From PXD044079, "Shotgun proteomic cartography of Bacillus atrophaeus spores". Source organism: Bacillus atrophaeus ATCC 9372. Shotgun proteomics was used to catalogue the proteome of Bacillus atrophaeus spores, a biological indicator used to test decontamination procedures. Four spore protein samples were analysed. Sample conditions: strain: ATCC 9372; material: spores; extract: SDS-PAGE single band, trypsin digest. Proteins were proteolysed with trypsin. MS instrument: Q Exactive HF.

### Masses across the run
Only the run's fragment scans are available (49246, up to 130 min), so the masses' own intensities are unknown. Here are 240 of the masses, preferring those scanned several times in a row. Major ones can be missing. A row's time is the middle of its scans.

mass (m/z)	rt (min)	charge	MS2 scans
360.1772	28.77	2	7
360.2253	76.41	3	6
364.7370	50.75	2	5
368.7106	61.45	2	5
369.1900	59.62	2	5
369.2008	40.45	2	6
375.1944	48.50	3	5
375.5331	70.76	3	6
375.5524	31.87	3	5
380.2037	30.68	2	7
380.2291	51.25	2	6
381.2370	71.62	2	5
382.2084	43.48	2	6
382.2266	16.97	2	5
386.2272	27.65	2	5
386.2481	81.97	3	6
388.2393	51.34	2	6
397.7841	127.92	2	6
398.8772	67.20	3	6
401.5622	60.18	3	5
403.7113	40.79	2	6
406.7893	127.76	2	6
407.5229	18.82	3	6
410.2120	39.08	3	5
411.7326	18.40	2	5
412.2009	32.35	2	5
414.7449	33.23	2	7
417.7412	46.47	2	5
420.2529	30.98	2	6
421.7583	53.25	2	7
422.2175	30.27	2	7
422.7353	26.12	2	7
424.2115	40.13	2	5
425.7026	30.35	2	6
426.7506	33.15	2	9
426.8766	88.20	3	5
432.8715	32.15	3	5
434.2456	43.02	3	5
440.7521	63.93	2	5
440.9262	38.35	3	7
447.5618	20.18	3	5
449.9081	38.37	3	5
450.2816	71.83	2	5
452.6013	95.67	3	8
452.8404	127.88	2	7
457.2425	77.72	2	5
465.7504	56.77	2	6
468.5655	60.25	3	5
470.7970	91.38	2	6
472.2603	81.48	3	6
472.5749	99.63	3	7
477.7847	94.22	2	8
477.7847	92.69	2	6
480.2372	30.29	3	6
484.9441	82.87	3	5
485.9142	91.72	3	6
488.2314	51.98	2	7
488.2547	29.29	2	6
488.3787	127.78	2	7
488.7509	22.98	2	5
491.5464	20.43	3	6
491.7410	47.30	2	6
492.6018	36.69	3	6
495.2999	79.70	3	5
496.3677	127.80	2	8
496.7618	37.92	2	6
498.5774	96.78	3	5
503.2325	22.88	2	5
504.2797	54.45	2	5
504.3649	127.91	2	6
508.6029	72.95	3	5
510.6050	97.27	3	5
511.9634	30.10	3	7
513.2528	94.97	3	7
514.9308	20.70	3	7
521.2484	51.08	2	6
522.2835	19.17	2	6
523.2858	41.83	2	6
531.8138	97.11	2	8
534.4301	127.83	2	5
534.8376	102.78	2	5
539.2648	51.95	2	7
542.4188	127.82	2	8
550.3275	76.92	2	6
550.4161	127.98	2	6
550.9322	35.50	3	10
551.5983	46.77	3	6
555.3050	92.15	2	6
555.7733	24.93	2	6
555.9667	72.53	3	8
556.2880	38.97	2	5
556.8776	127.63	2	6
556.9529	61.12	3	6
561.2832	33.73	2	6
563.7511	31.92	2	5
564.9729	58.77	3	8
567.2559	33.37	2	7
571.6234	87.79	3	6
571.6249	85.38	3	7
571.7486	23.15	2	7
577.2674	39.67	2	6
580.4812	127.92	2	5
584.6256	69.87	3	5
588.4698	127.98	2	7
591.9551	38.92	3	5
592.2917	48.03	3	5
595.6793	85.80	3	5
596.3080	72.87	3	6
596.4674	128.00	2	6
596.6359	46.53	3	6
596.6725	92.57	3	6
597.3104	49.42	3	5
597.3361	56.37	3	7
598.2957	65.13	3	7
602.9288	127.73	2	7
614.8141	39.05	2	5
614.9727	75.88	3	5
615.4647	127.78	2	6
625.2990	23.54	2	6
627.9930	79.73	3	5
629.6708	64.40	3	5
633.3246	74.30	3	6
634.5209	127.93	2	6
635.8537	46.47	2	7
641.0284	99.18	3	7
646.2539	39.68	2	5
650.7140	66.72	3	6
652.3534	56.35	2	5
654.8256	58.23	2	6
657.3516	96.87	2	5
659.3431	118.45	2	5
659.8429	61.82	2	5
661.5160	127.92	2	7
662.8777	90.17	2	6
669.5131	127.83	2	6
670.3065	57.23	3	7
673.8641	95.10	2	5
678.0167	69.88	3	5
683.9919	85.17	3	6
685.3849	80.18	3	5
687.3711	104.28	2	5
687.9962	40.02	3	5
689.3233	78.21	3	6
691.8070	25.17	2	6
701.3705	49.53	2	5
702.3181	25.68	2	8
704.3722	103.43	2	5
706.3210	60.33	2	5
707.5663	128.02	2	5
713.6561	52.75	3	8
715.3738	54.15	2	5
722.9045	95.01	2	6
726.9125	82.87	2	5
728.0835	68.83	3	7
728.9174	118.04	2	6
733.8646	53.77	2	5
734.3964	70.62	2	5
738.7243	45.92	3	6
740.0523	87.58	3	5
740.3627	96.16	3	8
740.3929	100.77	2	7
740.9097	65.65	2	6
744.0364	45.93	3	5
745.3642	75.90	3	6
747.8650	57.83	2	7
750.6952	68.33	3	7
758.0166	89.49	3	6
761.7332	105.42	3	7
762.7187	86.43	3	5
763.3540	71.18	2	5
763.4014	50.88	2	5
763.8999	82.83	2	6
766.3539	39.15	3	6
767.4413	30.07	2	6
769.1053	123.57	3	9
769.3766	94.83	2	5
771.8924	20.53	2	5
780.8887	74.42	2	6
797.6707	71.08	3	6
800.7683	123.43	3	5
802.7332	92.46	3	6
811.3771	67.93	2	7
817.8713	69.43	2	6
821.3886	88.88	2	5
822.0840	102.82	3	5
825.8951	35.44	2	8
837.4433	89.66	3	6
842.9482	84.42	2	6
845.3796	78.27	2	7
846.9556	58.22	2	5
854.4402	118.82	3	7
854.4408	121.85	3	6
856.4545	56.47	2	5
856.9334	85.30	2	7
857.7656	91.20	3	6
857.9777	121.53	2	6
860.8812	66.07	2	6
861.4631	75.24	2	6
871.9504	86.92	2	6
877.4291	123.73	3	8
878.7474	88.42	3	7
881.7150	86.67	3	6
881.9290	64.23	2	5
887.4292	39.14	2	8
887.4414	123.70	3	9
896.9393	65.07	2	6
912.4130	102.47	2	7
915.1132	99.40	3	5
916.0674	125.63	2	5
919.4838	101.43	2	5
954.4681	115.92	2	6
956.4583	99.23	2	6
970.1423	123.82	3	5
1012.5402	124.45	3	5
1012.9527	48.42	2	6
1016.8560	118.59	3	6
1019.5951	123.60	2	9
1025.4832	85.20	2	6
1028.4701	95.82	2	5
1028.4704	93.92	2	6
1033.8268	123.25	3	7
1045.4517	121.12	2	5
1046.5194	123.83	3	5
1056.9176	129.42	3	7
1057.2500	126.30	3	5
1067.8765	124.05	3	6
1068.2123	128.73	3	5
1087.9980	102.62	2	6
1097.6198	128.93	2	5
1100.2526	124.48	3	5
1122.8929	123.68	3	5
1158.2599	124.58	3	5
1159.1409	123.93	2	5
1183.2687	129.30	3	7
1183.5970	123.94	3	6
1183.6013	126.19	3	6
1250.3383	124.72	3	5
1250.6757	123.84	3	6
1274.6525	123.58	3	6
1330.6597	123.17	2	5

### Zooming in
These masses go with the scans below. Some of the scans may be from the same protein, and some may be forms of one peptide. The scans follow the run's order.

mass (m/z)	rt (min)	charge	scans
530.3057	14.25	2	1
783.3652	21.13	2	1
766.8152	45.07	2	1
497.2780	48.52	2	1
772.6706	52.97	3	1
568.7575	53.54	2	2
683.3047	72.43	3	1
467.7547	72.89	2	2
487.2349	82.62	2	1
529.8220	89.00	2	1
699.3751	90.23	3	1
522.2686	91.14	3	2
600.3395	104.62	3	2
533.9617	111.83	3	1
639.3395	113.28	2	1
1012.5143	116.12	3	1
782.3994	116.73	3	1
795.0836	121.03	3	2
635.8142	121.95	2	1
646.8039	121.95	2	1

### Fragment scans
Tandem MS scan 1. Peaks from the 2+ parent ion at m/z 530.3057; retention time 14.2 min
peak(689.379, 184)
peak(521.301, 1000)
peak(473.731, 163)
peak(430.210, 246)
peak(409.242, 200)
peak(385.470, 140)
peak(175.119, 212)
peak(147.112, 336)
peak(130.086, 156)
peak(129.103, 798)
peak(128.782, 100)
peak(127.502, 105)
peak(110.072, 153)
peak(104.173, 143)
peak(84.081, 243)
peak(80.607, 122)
Labelled peaks: 147.11 [y1]; 689.38 [y6]; 129.10 [y1-H2O]; 130.09 [y1-NH3]; 521.30 [p-H2O^2]; 84.08 [Imm-K-NH3]
ID: KELDDAIKK
Posterior probability: 70%
Next best: nothing close

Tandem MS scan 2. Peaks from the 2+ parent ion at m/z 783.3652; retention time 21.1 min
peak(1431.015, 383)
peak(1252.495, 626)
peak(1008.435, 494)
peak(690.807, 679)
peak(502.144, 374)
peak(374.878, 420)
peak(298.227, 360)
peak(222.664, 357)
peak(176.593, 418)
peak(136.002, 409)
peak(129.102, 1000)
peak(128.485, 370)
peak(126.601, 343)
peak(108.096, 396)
Labelled peaks: 1008.44 [y10]; 1252.50 [y12]; 690.81 [y13^2]
ID: GKKDEADDAATSAMR
Posterior probability: 60%
Next best: nothing close

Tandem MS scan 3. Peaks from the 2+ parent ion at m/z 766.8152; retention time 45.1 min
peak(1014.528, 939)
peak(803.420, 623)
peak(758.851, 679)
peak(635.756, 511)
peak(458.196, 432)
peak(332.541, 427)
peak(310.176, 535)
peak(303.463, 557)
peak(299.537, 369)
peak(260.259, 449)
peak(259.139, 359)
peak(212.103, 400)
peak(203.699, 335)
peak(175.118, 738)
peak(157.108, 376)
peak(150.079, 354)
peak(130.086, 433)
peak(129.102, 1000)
Labelled peaks: nothing assigned
ID: none found

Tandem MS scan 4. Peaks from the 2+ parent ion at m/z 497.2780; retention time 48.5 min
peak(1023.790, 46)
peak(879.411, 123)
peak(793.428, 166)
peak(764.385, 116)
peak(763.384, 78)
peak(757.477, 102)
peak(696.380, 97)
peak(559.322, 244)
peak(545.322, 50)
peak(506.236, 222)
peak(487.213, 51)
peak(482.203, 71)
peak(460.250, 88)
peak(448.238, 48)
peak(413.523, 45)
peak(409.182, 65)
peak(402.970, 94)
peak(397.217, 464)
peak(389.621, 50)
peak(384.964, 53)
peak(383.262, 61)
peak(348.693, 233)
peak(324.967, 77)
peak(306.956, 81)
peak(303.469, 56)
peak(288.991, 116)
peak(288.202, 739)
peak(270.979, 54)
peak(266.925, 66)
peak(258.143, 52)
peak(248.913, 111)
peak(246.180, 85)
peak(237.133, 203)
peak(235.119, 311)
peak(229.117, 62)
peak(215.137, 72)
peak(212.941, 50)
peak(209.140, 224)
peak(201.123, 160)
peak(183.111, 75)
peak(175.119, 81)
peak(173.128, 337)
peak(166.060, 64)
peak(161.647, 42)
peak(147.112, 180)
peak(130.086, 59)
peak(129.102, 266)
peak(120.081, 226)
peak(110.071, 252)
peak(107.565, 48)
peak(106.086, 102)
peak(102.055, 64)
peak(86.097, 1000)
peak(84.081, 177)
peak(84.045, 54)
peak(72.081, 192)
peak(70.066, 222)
Labelled peaks: 175.12 [y1]; 288.20 [y2]; 460.25 [y4]; 559.32 [y5]; 696.38 [y6]; 348.69 [y6^2]; 793.43 [y7]; 397.22 [y7^2]; 201.12 [b2]; 183.11 [b2-H2O]; 173.13 [a2]; 209.14 [internal-HV-CO]; 229.12 [internal-DI]; 235.12 [internal-PH]; 237.13 [internal-HV]; 409.18 [internal-HVGD]; 506.24 [internal-PHVGD]; 70.07 [Imm-P]; 72.08 [Imm-V]; 86.10 [Imm-L/I]; 110.07 [Imm-H]
ID: SLPHVGDIR
Posterior probability: 99%
Next best: nothing close

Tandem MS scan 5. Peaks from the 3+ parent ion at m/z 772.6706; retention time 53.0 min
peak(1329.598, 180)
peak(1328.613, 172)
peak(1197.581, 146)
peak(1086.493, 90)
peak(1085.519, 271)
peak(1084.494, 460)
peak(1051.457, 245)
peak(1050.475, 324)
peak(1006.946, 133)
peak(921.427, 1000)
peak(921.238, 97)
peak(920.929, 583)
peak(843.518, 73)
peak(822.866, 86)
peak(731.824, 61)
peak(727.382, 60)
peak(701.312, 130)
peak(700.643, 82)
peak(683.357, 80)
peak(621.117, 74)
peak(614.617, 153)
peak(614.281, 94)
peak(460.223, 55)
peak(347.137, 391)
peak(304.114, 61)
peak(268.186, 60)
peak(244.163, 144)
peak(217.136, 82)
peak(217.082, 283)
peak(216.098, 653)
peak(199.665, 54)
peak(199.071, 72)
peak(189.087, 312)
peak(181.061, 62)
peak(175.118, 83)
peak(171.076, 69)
Labelled peaks: 175.12 [y1]; 683.36 [y5]; 1085.52 [y8]; 822.87 [y12^2]; 920.93 [y14^2]; 1006.95 [y16^2]; 1050.48 [y17^2]; 700.64 [y17^3]; 217.08 [b2]; 304.11 [b3]; 199.07 [b2-H2O]; 189.09 [a2]; 921.43 [y14^2 M+1]
ID: SESGDPVQC(+57.02)RDEC(+57.02)LHELER
Posterior probability: 90%
Next best: nothing close

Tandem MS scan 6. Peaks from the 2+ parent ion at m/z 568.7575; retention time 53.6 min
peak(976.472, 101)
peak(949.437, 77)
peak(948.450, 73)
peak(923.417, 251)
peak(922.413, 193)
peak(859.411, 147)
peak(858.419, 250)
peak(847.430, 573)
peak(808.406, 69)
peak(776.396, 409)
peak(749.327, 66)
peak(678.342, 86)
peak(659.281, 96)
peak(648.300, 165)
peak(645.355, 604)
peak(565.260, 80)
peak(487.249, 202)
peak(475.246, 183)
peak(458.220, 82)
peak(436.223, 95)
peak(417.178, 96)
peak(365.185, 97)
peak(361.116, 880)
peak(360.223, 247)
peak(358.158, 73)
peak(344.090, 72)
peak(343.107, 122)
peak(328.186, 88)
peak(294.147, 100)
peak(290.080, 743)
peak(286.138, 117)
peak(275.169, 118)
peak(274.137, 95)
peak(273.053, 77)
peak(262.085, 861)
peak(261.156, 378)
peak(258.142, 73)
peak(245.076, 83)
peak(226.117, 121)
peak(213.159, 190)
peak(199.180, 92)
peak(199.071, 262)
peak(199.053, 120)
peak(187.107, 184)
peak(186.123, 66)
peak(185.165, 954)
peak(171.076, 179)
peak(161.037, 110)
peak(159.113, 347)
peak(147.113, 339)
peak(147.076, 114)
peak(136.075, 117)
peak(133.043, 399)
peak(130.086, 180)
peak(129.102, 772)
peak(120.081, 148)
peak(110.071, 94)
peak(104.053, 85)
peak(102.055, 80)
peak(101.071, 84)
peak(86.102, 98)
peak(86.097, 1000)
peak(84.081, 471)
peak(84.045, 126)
Labelled peaks: 147.11 [y1]; 261.16 [y2]; 360.22 [y3]; 475.25 [y4]; 645.36 [y6]; 776.40 [y7]; 847.43 [y8]; 976.47 [y9]; 290.08 [b2]; 361.12 [b3]; 129.10 [y1-H2O]; 130.09 [y1-NH3]; 458.22 [y4-NH3]; 343.11 [b3-H2O]; 133.04 [a1]; 262.09 [a2]; 286.14 [internal-GLD]; 417.18 [internal-MGLD]; 84.05 [Imm-E-H2O]; 84.08 [Imm-K-NH3]; 86.10 [Imm-L/I]; 102.06 [Imm-E]; 104.05 [Imm-M]
ID: C(+57.02)EAMGLDVNK
Posterior probability: 99%
Next best: nothing close
Probable second peptide in the scan: VIDEIEAAM(+15.99)K [z=2] - 213.16 [b2]; 294.15 [y2]; 328.19 [b3]; 365.19 [y3]; 436.22 [y4]; 565.26 [y5]; 922.41 [y8]

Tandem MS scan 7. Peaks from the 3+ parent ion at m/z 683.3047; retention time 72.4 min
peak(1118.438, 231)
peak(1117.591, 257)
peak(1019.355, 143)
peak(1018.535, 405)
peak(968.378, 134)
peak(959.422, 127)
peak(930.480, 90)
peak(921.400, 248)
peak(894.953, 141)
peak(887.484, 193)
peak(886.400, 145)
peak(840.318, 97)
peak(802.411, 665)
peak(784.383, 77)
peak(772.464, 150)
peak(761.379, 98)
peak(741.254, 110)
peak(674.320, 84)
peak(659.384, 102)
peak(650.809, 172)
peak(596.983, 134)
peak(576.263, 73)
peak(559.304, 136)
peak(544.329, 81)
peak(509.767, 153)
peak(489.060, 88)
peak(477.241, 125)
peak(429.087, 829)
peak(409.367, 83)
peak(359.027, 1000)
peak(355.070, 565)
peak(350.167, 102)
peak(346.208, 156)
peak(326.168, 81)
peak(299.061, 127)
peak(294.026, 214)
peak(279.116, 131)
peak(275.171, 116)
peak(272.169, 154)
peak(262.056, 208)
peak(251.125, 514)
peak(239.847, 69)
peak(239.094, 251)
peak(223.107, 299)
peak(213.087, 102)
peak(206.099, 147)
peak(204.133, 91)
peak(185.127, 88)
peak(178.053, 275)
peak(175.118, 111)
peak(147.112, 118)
Labelled peaks: 147.11 [y1]; 204.13 [y2]; 275.17 [y3]; 346.21 [y4]; 802.41 [y8]; 930.48 [y9]; 279.12 [b2]; 1118.44 [b9]; 251.13 [a2]; 326.17 [internal-PDL]
ID: MFAC(+57.02)EHENVQPDLMAAGK
Posterior probability: 99%
Next best: nothing close

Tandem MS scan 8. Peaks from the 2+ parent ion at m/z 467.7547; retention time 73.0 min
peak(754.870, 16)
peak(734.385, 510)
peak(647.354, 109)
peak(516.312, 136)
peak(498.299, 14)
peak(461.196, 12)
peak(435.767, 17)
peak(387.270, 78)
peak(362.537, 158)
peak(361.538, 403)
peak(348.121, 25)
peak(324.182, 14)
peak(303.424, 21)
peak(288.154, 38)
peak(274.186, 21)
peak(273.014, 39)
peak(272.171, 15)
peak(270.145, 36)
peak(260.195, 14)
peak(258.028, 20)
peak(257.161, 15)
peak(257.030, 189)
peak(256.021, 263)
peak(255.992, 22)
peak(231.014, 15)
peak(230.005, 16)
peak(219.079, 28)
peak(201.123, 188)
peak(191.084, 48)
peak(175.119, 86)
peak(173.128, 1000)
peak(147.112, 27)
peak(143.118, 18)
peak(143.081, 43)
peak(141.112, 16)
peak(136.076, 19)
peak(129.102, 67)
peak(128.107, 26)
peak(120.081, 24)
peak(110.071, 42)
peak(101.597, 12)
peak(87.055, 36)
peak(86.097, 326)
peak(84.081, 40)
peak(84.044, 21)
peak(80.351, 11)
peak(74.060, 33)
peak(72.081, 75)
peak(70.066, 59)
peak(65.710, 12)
Labelled peaks: 175.12 [y1]; 274.19 [y2]; 387.27 [y3]; 516.31 [y4]; 647.35 [y5]; 324.18 [y5^2]; 734.39 [y6]; 201.12 [b2]; 288.15 [b3]; 257.16 [y2-NH3]; 498.30 [y4-H2O]; 270.15 [b3-H2O]; 173.13 [a2]; 191.08 [internal-SM-CO]; 219.08 [internal-SM]; 348.12 [internal-SME]; 72.08 [Imm-V]; 84.04 [Imm-E-H2O]; 86.10 [Imm-L/I]
ID: SLSMELVR
Posterior probability: 99%
Next best: nothing close

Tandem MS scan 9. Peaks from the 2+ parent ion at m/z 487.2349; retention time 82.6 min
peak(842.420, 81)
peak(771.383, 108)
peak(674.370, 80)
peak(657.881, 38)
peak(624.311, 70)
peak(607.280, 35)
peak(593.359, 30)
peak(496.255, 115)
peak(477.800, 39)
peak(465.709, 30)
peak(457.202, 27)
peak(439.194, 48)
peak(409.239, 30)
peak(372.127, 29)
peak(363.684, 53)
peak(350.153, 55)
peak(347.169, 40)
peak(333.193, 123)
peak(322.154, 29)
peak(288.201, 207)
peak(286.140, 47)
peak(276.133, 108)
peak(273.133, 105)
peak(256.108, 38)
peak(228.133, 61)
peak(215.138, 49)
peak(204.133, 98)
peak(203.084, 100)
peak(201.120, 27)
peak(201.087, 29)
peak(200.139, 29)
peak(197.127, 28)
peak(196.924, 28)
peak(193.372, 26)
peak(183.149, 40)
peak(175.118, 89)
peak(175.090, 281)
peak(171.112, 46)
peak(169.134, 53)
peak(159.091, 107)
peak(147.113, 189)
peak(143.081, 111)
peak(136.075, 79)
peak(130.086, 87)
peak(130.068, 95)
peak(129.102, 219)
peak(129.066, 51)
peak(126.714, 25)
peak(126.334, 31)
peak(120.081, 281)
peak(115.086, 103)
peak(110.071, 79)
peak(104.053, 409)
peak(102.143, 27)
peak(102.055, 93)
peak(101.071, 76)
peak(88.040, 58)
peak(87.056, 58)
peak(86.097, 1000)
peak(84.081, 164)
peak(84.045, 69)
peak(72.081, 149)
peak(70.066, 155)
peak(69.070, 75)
Labelled peaks: 147.11 [y1]; 333.19 [y2]; 496.26 [y3]; 624.31 [y4]; 771.38 [y5]; 842.42 [y6]; 203.08 [b2]; 350.15 [b3]; 129.10 [y1-H2O]; 130.09 [y1-NH3]; 607.28 [y4-NH3]; 175.09 [a2]; 322.15 [a3]; 347.17 [internal-AFQ]; 439.19 [internal-FQY]; 84.05 [Imm-Q-NH3]; 84.08 [Imm-K-NH3]; 101.07 [Imm-Q]; 104.05 [Imm-M]; 120.08 [Imm-F]; 136.08 [Imm-Y]; 159.09 [Imm-W]
ID: MAFQYWK
Posterior probability: 99%
Next best: nothing close

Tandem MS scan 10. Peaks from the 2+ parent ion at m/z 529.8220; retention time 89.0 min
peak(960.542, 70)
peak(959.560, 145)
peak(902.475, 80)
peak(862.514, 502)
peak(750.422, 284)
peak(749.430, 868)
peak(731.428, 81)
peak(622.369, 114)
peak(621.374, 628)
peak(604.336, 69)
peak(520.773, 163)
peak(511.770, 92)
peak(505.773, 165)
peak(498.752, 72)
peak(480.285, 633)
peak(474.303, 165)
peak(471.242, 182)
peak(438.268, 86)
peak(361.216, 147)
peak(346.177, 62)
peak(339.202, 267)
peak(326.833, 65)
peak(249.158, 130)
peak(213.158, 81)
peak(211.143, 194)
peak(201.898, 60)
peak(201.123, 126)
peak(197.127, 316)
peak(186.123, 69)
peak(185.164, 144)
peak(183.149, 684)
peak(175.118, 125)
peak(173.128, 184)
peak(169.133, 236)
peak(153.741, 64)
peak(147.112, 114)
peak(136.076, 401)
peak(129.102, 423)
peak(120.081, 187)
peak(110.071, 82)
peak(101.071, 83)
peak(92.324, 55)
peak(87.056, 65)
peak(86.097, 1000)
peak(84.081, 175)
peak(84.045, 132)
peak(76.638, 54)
Labelled peaks: 175.12 [y1]; 361.22 [y3]; 474.30 [y4]; 621.37 [y5]; 749.43 [y6]; 862.51 [y7]; 959.56 [y8]; 480.29 [y8^2]; 197.13 [b2]; 438.27 [b4]; 604.34 [y5-NH3]; 731.43 [y6-H2O]; 169.13 [a2]; 183.15 [internal-PI-CO]; 185.16 [internal-IV-CO]; 211.14 [internal-PI]; 213.16 [internal-IV]; 339.20 [internal-PIQ]; 84.05 [Imm-Q-NH3]; 86.10 [Imm-L/I]; 101.07 [Imm-Q]; 120.08 [Imm-F]
ID: VPIQFIVSR
Posterior probability: 99%
Next best: nothing close

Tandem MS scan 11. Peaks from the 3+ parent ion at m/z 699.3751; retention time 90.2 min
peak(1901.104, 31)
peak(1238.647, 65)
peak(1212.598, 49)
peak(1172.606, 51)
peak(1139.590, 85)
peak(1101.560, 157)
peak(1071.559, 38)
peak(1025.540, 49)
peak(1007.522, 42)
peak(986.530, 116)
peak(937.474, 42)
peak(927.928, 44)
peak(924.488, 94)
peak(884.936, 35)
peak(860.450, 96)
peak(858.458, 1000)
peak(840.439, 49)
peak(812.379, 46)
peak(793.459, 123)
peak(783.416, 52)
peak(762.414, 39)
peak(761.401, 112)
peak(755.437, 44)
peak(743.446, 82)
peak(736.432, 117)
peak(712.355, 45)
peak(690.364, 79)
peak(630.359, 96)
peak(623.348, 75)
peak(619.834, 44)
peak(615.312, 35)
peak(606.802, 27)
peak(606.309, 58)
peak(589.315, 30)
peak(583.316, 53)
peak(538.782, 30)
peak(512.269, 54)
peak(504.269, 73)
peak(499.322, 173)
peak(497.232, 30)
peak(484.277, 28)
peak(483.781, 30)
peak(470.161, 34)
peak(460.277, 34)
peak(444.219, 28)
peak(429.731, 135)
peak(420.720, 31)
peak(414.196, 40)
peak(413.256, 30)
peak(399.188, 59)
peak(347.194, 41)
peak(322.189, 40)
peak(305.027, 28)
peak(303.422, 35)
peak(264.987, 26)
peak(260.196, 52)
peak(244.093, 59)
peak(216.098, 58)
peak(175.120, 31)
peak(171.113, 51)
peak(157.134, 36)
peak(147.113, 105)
Labelled peaks: 147.11 [y1]; 347.19 [y3]; 460.28 [y4]; 589.32 [y5]; 690.36 [y6]; 761.40 [y7]; 858.46 [y8]; 429.73 [y8^2]; 1071.56 [y10]; 1172.61 [y11]; 322.19 [b3]; 623.35 [b6]; 736.43 [b7]; 793.46 [b8]; 924.49 [b9]; 1025.54 [b10]; 1139.59 [b11]; 1238.65 [b12]; 619.83 [b12^2]; 840.44 [y8-H2O]; 420.72 [y8-H2O^2]; 1007.52 [b10-H2O]; 504.27 [b10-H2O^2]; 157.13 [a2]; 171.11 [internal-LG]; 216.10 [internal-TN]; 399.19 [internal-PATE]; 512.27 [internal-PATEL]
ID: IAHSTLLGMTNVPATELAEK
Posterior probability: 99%
Next best: nothing close

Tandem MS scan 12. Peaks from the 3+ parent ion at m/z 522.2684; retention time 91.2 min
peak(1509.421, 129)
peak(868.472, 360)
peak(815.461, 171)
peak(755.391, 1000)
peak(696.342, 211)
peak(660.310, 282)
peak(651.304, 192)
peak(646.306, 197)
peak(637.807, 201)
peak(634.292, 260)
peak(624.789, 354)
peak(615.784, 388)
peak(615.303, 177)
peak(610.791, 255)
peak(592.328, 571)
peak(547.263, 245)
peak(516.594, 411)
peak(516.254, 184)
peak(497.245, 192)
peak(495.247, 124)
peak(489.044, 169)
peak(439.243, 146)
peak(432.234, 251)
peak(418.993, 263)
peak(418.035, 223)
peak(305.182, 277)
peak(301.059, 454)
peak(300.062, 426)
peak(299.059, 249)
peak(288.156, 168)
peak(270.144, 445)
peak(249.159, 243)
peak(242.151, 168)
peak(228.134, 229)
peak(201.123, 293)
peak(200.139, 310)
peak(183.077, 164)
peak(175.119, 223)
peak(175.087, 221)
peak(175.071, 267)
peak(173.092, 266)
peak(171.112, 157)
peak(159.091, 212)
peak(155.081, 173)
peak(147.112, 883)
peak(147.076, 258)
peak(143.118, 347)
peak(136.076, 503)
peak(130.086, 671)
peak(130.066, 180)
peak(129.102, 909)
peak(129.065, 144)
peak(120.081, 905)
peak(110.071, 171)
Labelled peaks: nothing assigned
ID: no reliable match

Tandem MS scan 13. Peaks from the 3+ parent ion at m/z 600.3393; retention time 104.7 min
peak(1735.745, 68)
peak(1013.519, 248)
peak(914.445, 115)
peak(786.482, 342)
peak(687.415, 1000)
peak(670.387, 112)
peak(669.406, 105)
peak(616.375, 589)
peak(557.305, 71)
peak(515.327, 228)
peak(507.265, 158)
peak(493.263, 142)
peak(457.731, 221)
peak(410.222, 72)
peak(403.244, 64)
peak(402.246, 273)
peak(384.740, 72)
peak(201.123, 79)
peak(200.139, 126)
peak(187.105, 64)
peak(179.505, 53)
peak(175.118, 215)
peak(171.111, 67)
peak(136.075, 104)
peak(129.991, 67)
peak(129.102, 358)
Labelled peaks: 175.12 [y1]; 402.25 [y3]; 515.33 [y4]; 616.38 [y5]; 687.42 [y6]; 786.48 [y7]; 200.14 [b2]; 557.31 [b5]; 670.39 [b6]; 914.45 [b8]; 457.73 [b8^2]; 1013.52 [b9]; 507.27 [b9^2]; 669.41 [y6-H2O]; 384.74 [y7-H2O^2]; 171.11 [internal-VA]
ID: AKNKDIEDVVATILNR
Posterior probability: 99%
Next best: nothing close

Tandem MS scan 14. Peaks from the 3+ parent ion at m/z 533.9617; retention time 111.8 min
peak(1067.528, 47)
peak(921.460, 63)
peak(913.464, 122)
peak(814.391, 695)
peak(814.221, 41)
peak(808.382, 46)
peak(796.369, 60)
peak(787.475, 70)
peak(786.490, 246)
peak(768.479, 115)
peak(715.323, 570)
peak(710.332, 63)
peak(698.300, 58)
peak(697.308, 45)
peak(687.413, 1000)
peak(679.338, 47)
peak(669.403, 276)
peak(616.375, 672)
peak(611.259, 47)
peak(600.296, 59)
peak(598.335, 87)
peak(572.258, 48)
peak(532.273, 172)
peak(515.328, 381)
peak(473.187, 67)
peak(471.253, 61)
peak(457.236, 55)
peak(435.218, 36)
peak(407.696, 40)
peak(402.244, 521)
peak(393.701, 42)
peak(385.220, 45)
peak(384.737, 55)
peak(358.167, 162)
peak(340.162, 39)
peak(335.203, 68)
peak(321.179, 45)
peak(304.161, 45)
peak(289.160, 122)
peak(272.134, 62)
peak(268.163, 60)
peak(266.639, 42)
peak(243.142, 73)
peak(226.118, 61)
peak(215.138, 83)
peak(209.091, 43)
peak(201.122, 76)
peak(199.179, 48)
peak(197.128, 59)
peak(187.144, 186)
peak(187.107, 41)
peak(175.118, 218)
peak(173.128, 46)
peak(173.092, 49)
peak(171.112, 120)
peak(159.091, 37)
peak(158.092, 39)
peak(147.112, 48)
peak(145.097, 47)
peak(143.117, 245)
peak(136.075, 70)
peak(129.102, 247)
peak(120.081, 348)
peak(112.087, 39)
Against scan 13, the neutral mass is about 199.13 Da lighter. Recurring here: scan 13's y1, y3, y4, y5 and y6. Moved by the same mass, divided by the ion's charge: scan 13's b5 to 358.17 (b3 here), b6 to 471.25 (b4 here), b8 to 715.32 (b6 here), b9 to 814.39 (b7 here), b9^2 to 407.70 (b7^2 here).
Labelled peaks: 175.12 [y1]; 289.16 [y2]; 402.24 [y3]; 515.33 [y4]; 616.38 [y5]; 687.41 [y6]; 243.14 [b2]; 358.17 [b3]; 471.25 [b4]; 600.30 [b5]; 715.32 [b6]; 814.39 [b7]; 407.70 [b7^2]; 913.46 [b8]; 457.24 [b8^2]; 158.09 [y1-NH3]; 272.13 [y2-NH3]; 385.22 [y3-NH3]; 669.40 [y6-H2O]; 335.20 [y6-H2O^2]; 384.74 [y7-H2O^2]; 226.12 [b2-NH3]; 340.16 [b3-H2O]; 697.31 [b6-H2O]; 698.30 [b6-NH3]; 1067.53 [b10-H2O]; 143.12 [internal-VA-CO]; 145.10 [internal-AT-CO]; 171.11 [internal-VA]; 173.09 [internal-AT]; 187.14 [internal-TI-CO]; 197.13 [internal-TI-H2O]; 215.14 [internal-TI]; 473.19 [internal-DIED]; 112.09 [Imm-R-NH3]
ID: NKDIEDVVATILNR
Posterior probability: 99%
Next best: nothing close

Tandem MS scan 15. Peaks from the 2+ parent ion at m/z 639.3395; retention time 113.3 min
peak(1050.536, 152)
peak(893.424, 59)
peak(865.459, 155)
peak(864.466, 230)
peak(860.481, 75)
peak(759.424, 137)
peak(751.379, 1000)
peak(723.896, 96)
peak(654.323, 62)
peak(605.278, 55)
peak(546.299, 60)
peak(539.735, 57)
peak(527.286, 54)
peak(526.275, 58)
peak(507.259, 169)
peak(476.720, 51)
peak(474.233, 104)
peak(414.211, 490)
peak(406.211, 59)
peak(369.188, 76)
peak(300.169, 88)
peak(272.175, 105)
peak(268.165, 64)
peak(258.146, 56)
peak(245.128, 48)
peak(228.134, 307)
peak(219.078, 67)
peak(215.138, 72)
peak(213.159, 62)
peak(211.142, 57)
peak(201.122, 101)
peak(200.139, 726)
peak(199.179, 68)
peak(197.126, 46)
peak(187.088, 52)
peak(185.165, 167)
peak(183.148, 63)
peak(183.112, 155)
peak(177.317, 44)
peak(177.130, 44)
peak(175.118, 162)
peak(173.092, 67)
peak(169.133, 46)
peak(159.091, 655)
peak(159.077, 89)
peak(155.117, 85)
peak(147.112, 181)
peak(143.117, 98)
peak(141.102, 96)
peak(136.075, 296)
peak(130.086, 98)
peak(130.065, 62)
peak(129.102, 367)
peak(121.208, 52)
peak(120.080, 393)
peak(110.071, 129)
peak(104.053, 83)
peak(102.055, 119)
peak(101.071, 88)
Labelled peaks: 147.11 [y1]; 406.21 [y3]; 507.26 [y4]; 654.32 [y5]; 751.38 [y6]; 864.47 [y7]; 1050.54 [y8]; 228.13 [b2]; 414.21 [b3]; 129.10 [y1-H2O]; 130.09 [y1-NH3]; 200.14 [a2]; 183.15 [internal-LP-CO]; 211.14 [internal-LP]; 245.13 [internal-PF]; 272.18 [internal-LW-CO]; 300.17 [internal-LW]; 474.23 [internal-PFTQ]; 605.28 [internal-PFTQM]; 101.07 [Imm-Q]; 104.05 [Imm-M]; 120.08 [Imm-F]; 159.09 [Imm-W]
ID: NLWLPFTQMK
Posterior probability: 99%
Next best: nothing close

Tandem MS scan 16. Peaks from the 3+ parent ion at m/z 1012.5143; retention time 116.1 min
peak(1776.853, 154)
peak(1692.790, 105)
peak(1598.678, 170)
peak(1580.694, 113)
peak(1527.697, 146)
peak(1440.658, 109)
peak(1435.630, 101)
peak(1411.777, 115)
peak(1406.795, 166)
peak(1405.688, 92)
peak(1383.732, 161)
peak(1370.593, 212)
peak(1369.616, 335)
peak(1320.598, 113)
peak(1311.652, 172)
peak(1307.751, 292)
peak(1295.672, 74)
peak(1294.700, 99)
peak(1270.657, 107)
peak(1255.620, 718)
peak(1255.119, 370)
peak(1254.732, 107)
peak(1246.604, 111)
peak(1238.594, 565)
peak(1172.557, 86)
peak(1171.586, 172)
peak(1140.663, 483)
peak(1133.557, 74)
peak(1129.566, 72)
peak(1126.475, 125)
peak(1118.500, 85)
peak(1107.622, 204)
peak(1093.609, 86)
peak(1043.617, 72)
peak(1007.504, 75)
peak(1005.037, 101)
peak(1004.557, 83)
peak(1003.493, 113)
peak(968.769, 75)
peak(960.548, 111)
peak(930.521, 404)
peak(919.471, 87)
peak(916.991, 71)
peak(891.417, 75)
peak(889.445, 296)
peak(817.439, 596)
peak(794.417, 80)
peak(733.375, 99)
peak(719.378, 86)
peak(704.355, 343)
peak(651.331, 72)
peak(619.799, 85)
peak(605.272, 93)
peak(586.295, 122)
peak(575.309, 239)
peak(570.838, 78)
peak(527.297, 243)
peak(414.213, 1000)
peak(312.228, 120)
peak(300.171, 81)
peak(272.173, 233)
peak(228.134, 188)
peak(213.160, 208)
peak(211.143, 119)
Labelled peaks: 575.31 [y6]; 704.36 [y7]; 817.44 [y8]; 930.52 [y9]; 1043.62 [y10]; 1140.66 [y11]; 570.84 [y11^2]; 1383.73 [y13]; 1776.85 [y16]; 1255.12 [y22^2]; 1311.65 [y23^2]; 228.13 [b2]; 414.21 [b3]; 527.30 [b4]; 891.42 [b14^2]; 1246.60 [y22-NH3^2]; 605.27 [internal-PFTQM]; 1255.62 [y22^2 M+1]
ID: NLWLPFTQMKDYDENPLIIESGNGIK
Posterior probability: 90%
Next best: nothing close

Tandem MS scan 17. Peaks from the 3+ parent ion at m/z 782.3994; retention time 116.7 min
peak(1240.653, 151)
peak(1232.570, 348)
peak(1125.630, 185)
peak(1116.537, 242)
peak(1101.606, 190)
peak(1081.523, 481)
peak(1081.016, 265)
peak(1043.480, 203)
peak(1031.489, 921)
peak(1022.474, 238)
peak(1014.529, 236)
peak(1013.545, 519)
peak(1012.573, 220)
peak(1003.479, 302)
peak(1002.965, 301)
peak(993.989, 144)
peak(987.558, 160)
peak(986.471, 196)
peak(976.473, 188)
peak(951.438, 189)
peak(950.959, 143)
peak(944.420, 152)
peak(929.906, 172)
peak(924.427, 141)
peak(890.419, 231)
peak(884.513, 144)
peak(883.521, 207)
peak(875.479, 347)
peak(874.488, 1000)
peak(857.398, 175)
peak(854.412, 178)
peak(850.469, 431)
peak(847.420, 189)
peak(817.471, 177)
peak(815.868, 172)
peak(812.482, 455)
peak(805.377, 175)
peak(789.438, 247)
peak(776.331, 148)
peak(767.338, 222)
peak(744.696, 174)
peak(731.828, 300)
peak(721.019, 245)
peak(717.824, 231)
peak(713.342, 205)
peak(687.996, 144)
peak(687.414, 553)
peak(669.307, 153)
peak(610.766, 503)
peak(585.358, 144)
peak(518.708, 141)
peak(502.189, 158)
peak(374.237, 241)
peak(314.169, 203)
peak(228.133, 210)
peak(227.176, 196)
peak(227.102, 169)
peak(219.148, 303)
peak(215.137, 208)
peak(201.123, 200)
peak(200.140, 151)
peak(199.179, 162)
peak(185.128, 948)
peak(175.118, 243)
Labelled peaks: 374.24 [y3]; 812.48 [y7]; 883.52 [y8]; 1012.57 [y9]; 1125.63 [y10]; 854.41 [y15^2]; 1002.97 [y18^2]; 1031.49 [y19^2]; 688.00 [y19^3]; 1081.02 [y20^2]; 721.02 [y20^3]; 1116.54 [y21^2]; 744.70 [y21^3]; 185.13 [b2]; 993.99 [y18-H2O^2]; 1022.47 [y19-H2O^2]; 228.13 [internal-AVG]; 314.17 [internal-IEA]; 1081.52 [y20^2 M+1]
ID: IAVGPEAVGC(+57.02)IDIEAPIIDNLK and a potassium ion in place of a proton (+37.956 Da), position not fixed by the fragments
Posterior probability: 40%
Next best: nothing close

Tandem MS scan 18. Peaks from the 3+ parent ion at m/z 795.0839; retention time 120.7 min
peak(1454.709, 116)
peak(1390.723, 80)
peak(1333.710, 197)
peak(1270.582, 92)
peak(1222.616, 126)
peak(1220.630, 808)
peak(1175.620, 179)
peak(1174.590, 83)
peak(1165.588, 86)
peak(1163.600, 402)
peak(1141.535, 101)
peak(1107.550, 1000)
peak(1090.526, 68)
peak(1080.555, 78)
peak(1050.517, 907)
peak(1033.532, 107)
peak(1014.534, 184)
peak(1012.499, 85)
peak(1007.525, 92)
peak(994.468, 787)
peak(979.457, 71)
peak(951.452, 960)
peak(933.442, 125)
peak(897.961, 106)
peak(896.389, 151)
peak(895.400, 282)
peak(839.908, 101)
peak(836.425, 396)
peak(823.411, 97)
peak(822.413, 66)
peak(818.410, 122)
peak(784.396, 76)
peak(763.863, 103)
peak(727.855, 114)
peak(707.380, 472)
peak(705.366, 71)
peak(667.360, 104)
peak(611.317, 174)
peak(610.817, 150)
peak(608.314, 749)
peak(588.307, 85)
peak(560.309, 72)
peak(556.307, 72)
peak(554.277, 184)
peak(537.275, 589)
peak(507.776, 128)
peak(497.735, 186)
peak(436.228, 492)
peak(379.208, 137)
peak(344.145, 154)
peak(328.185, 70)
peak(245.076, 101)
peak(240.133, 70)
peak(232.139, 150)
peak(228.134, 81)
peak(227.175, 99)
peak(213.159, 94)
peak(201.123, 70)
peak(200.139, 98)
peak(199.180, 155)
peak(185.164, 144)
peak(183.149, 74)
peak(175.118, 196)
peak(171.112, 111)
Labelled peaks: 175.12 [y1]; 232.14 [y2]; 379.21 [y3]; 436.23 [y4]; 537.28 [y5]; 608.31 [y6]; 707.38 [y7]; 836.43 [y8]; 951.45 [y9]; 1050.52 [y10]; 1163.60 [y11]; 895.40 [b7]; 994.47 [b8]; 497.74 [b8^2]; 1107.55 [b9]; 554.28 [b9^2]; 1220.63 [b10]; 610.82 [b10^2]; 1333.71 [b11]; 667.36 [b11^2]; 818.41 [y8-H2O]; 933.44 [y9-H2O]; 1090.53 [b9-NH3]; 171.11 [internal-VA]; 185.16 [internal-VL-CO]; 199.18 [internal-LL-CO]; 213.16 [internal-VL]; 227.18 [internal-LL]; 245.08 [internal-DE]; 328.19 [internal-DVL]; 344.15 [internal-VDE]; 611.32 [b10^2 M+1]
ID: KLC(+57.02)TNYDVLLIVDEVATGFGR
Posterior probability: 99%
Next best: nothing close

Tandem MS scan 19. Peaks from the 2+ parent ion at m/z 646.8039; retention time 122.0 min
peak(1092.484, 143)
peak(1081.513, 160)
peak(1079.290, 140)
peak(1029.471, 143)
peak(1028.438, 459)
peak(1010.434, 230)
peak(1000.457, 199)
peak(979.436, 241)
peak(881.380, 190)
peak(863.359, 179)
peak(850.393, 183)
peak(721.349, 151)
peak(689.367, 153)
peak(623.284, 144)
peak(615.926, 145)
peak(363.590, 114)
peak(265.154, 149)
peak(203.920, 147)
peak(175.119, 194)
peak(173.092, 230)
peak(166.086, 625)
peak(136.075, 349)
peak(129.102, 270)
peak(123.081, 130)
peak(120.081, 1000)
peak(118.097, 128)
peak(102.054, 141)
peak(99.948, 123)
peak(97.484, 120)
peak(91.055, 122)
Labelled peaks: 166.09 [y1]; 265.15 [y2]; 850.39 [y7]; 979.44 [y8]; 881.38 [b8]; 1010.43 [b9-H2O]; 102.05 [a1]; 173.09 [a2]; 120.08 [Imm-F]
ID: EAIEEVTSFVF plus a sodium ion in place of a proton (+21.982 Da), site not determined
Posterior probability: 90%
Next best: nothing close

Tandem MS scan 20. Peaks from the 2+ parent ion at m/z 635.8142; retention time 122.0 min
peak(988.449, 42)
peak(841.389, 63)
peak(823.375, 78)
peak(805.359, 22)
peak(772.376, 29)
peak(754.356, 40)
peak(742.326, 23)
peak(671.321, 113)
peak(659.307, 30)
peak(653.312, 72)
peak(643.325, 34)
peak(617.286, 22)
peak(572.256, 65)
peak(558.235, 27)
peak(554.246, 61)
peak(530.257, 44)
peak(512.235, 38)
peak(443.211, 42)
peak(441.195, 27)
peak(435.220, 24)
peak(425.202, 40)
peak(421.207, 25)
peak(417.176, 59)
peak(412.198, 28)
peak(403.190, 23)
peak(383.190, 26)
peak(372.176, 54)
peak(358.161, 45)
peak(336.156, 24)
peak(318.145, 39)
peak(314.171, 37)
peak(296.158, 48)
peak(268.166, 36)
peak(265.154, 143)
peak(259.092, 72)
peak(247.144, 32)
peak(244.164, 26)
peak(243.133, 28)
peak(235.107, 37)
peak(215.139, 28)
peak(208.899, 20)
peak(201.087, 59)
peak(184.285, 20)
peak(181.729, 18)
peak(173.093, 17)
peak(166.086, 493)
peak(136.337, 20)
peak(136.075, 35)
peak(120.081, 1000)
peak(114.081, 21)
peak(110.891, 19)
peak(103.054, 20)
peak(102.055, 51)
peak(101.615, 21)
Labelled peaks: 166.09 [y1]; 265.15 [y2]; 201.09 [b2]; 314.17 [b3]; 443.21 [b4]; 572.26 [b5]; 671.32 [b6]; 772.38 [b7]; 247.14 [y2-H2O]; 296.16 [b3-H2O]; 425.20 [b4-H2O]; 554.25 [b5-H2O]; 653.31 [b6-H2O]; 754.36 [b7-H2O]; 841.39 [b8-H2O]; 988.45 [b9-H2O]; 102.06 [a1]; 173.09 [a2]; 643.33 [a6]; 215.14 [internal-IE-CO]; 235.11 [internal-SF]; 243.13 [internal-IE]; 259.09 [internal-EE]; 318.15 [internal-TSF-H2O]; 336.16 [internal-TSF]; 358.16 [internal-EEV]; 372.18 [internal-IEE]; 435.22 [internal-VTSF]; 120.08 [Imm-F]
ID: EAIEEVTSFVF
Posterior probability: 99%
Next best: nothing close

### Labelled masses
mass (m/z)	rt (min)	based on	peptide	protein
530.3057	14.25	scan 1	KELDDAIKK (uncertain)	bioA, if the peptide is right
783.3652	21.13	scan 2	GKKDEADDAATSAMR (uncertain)	glpX, if the peptide is right
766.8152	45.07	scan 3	unknown	-
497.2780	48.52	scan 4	SLPHVGDIR	bioA
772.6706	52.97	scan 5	SESGDPVQC(+57.02)RDEC(+57.02)LHELER	bioA
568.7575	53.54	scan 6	C(+57.02)EAMGLDVNK	glpX
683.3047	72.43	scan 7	MFAC(+57.02)EHENVQPDLMAAGK	bioA
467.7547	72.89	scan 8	SLSMELVR	glpX
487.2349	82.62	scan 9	MAFQYWK	bioA
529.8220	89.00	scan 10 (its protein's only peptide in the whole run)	VPIQFIVSR	Integral inner membrane protein (A0ABM5M0P9) (rests on one peptide)
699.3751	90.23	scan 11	IAHSTLLGMTNVPATELAEK	bioA
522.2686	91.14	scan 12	unknown	-
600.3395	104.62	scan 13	AKNKDIEDVVATILNR	glpX
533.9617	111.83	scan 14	NKDIEDVVATILNR	glpX
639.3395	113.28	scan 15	NLWLPFTQMK	bioA
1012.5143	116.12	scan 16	NLWLPFTQMKDYDENPLIIESGNGIK	bioA
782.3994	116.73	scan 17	IAVGPEAVGC(+57.02)IDIEAPIIDNLK with a potassium ion in place of a proton (+37.956 Da) (unlocalised) (only a guess)	glpX, if the peptide is right
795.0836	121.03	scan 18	KLC(+57.02)TNYDVLLIVDEVATGFGR	bioA
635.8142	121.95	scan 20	EAIEEVTSFVF	bioA
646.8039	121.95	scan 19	EAIEEVTSFVF + a sodium ion in place of a proton (+21.982 Da) (site open)	bioA

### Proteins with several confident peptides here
- Scans 4, 5, 7, 9, 11, 15, 16, 18, 19 and 20: 9 peptides of Adenosylmethionine-8-amino-7-oxononanoate aminotransferase (bioA, A0ABM5M0F2). These scans cover residues 11-36, 75-94, 122-128, 183-201, 238-258, 262-279, 359-367 and 437-447 of its 447 residues. Scan 1 may belong here too.
- Scans 6, 8, 13 and 14: 4 peptides of Fructose-1,6-bisphosphatase (glpX, A0ABM5M2E3). These scans cover residues 4-11, 149-164 and 243-252 of its 321 residues. Scans 2 and 17 may belong here too.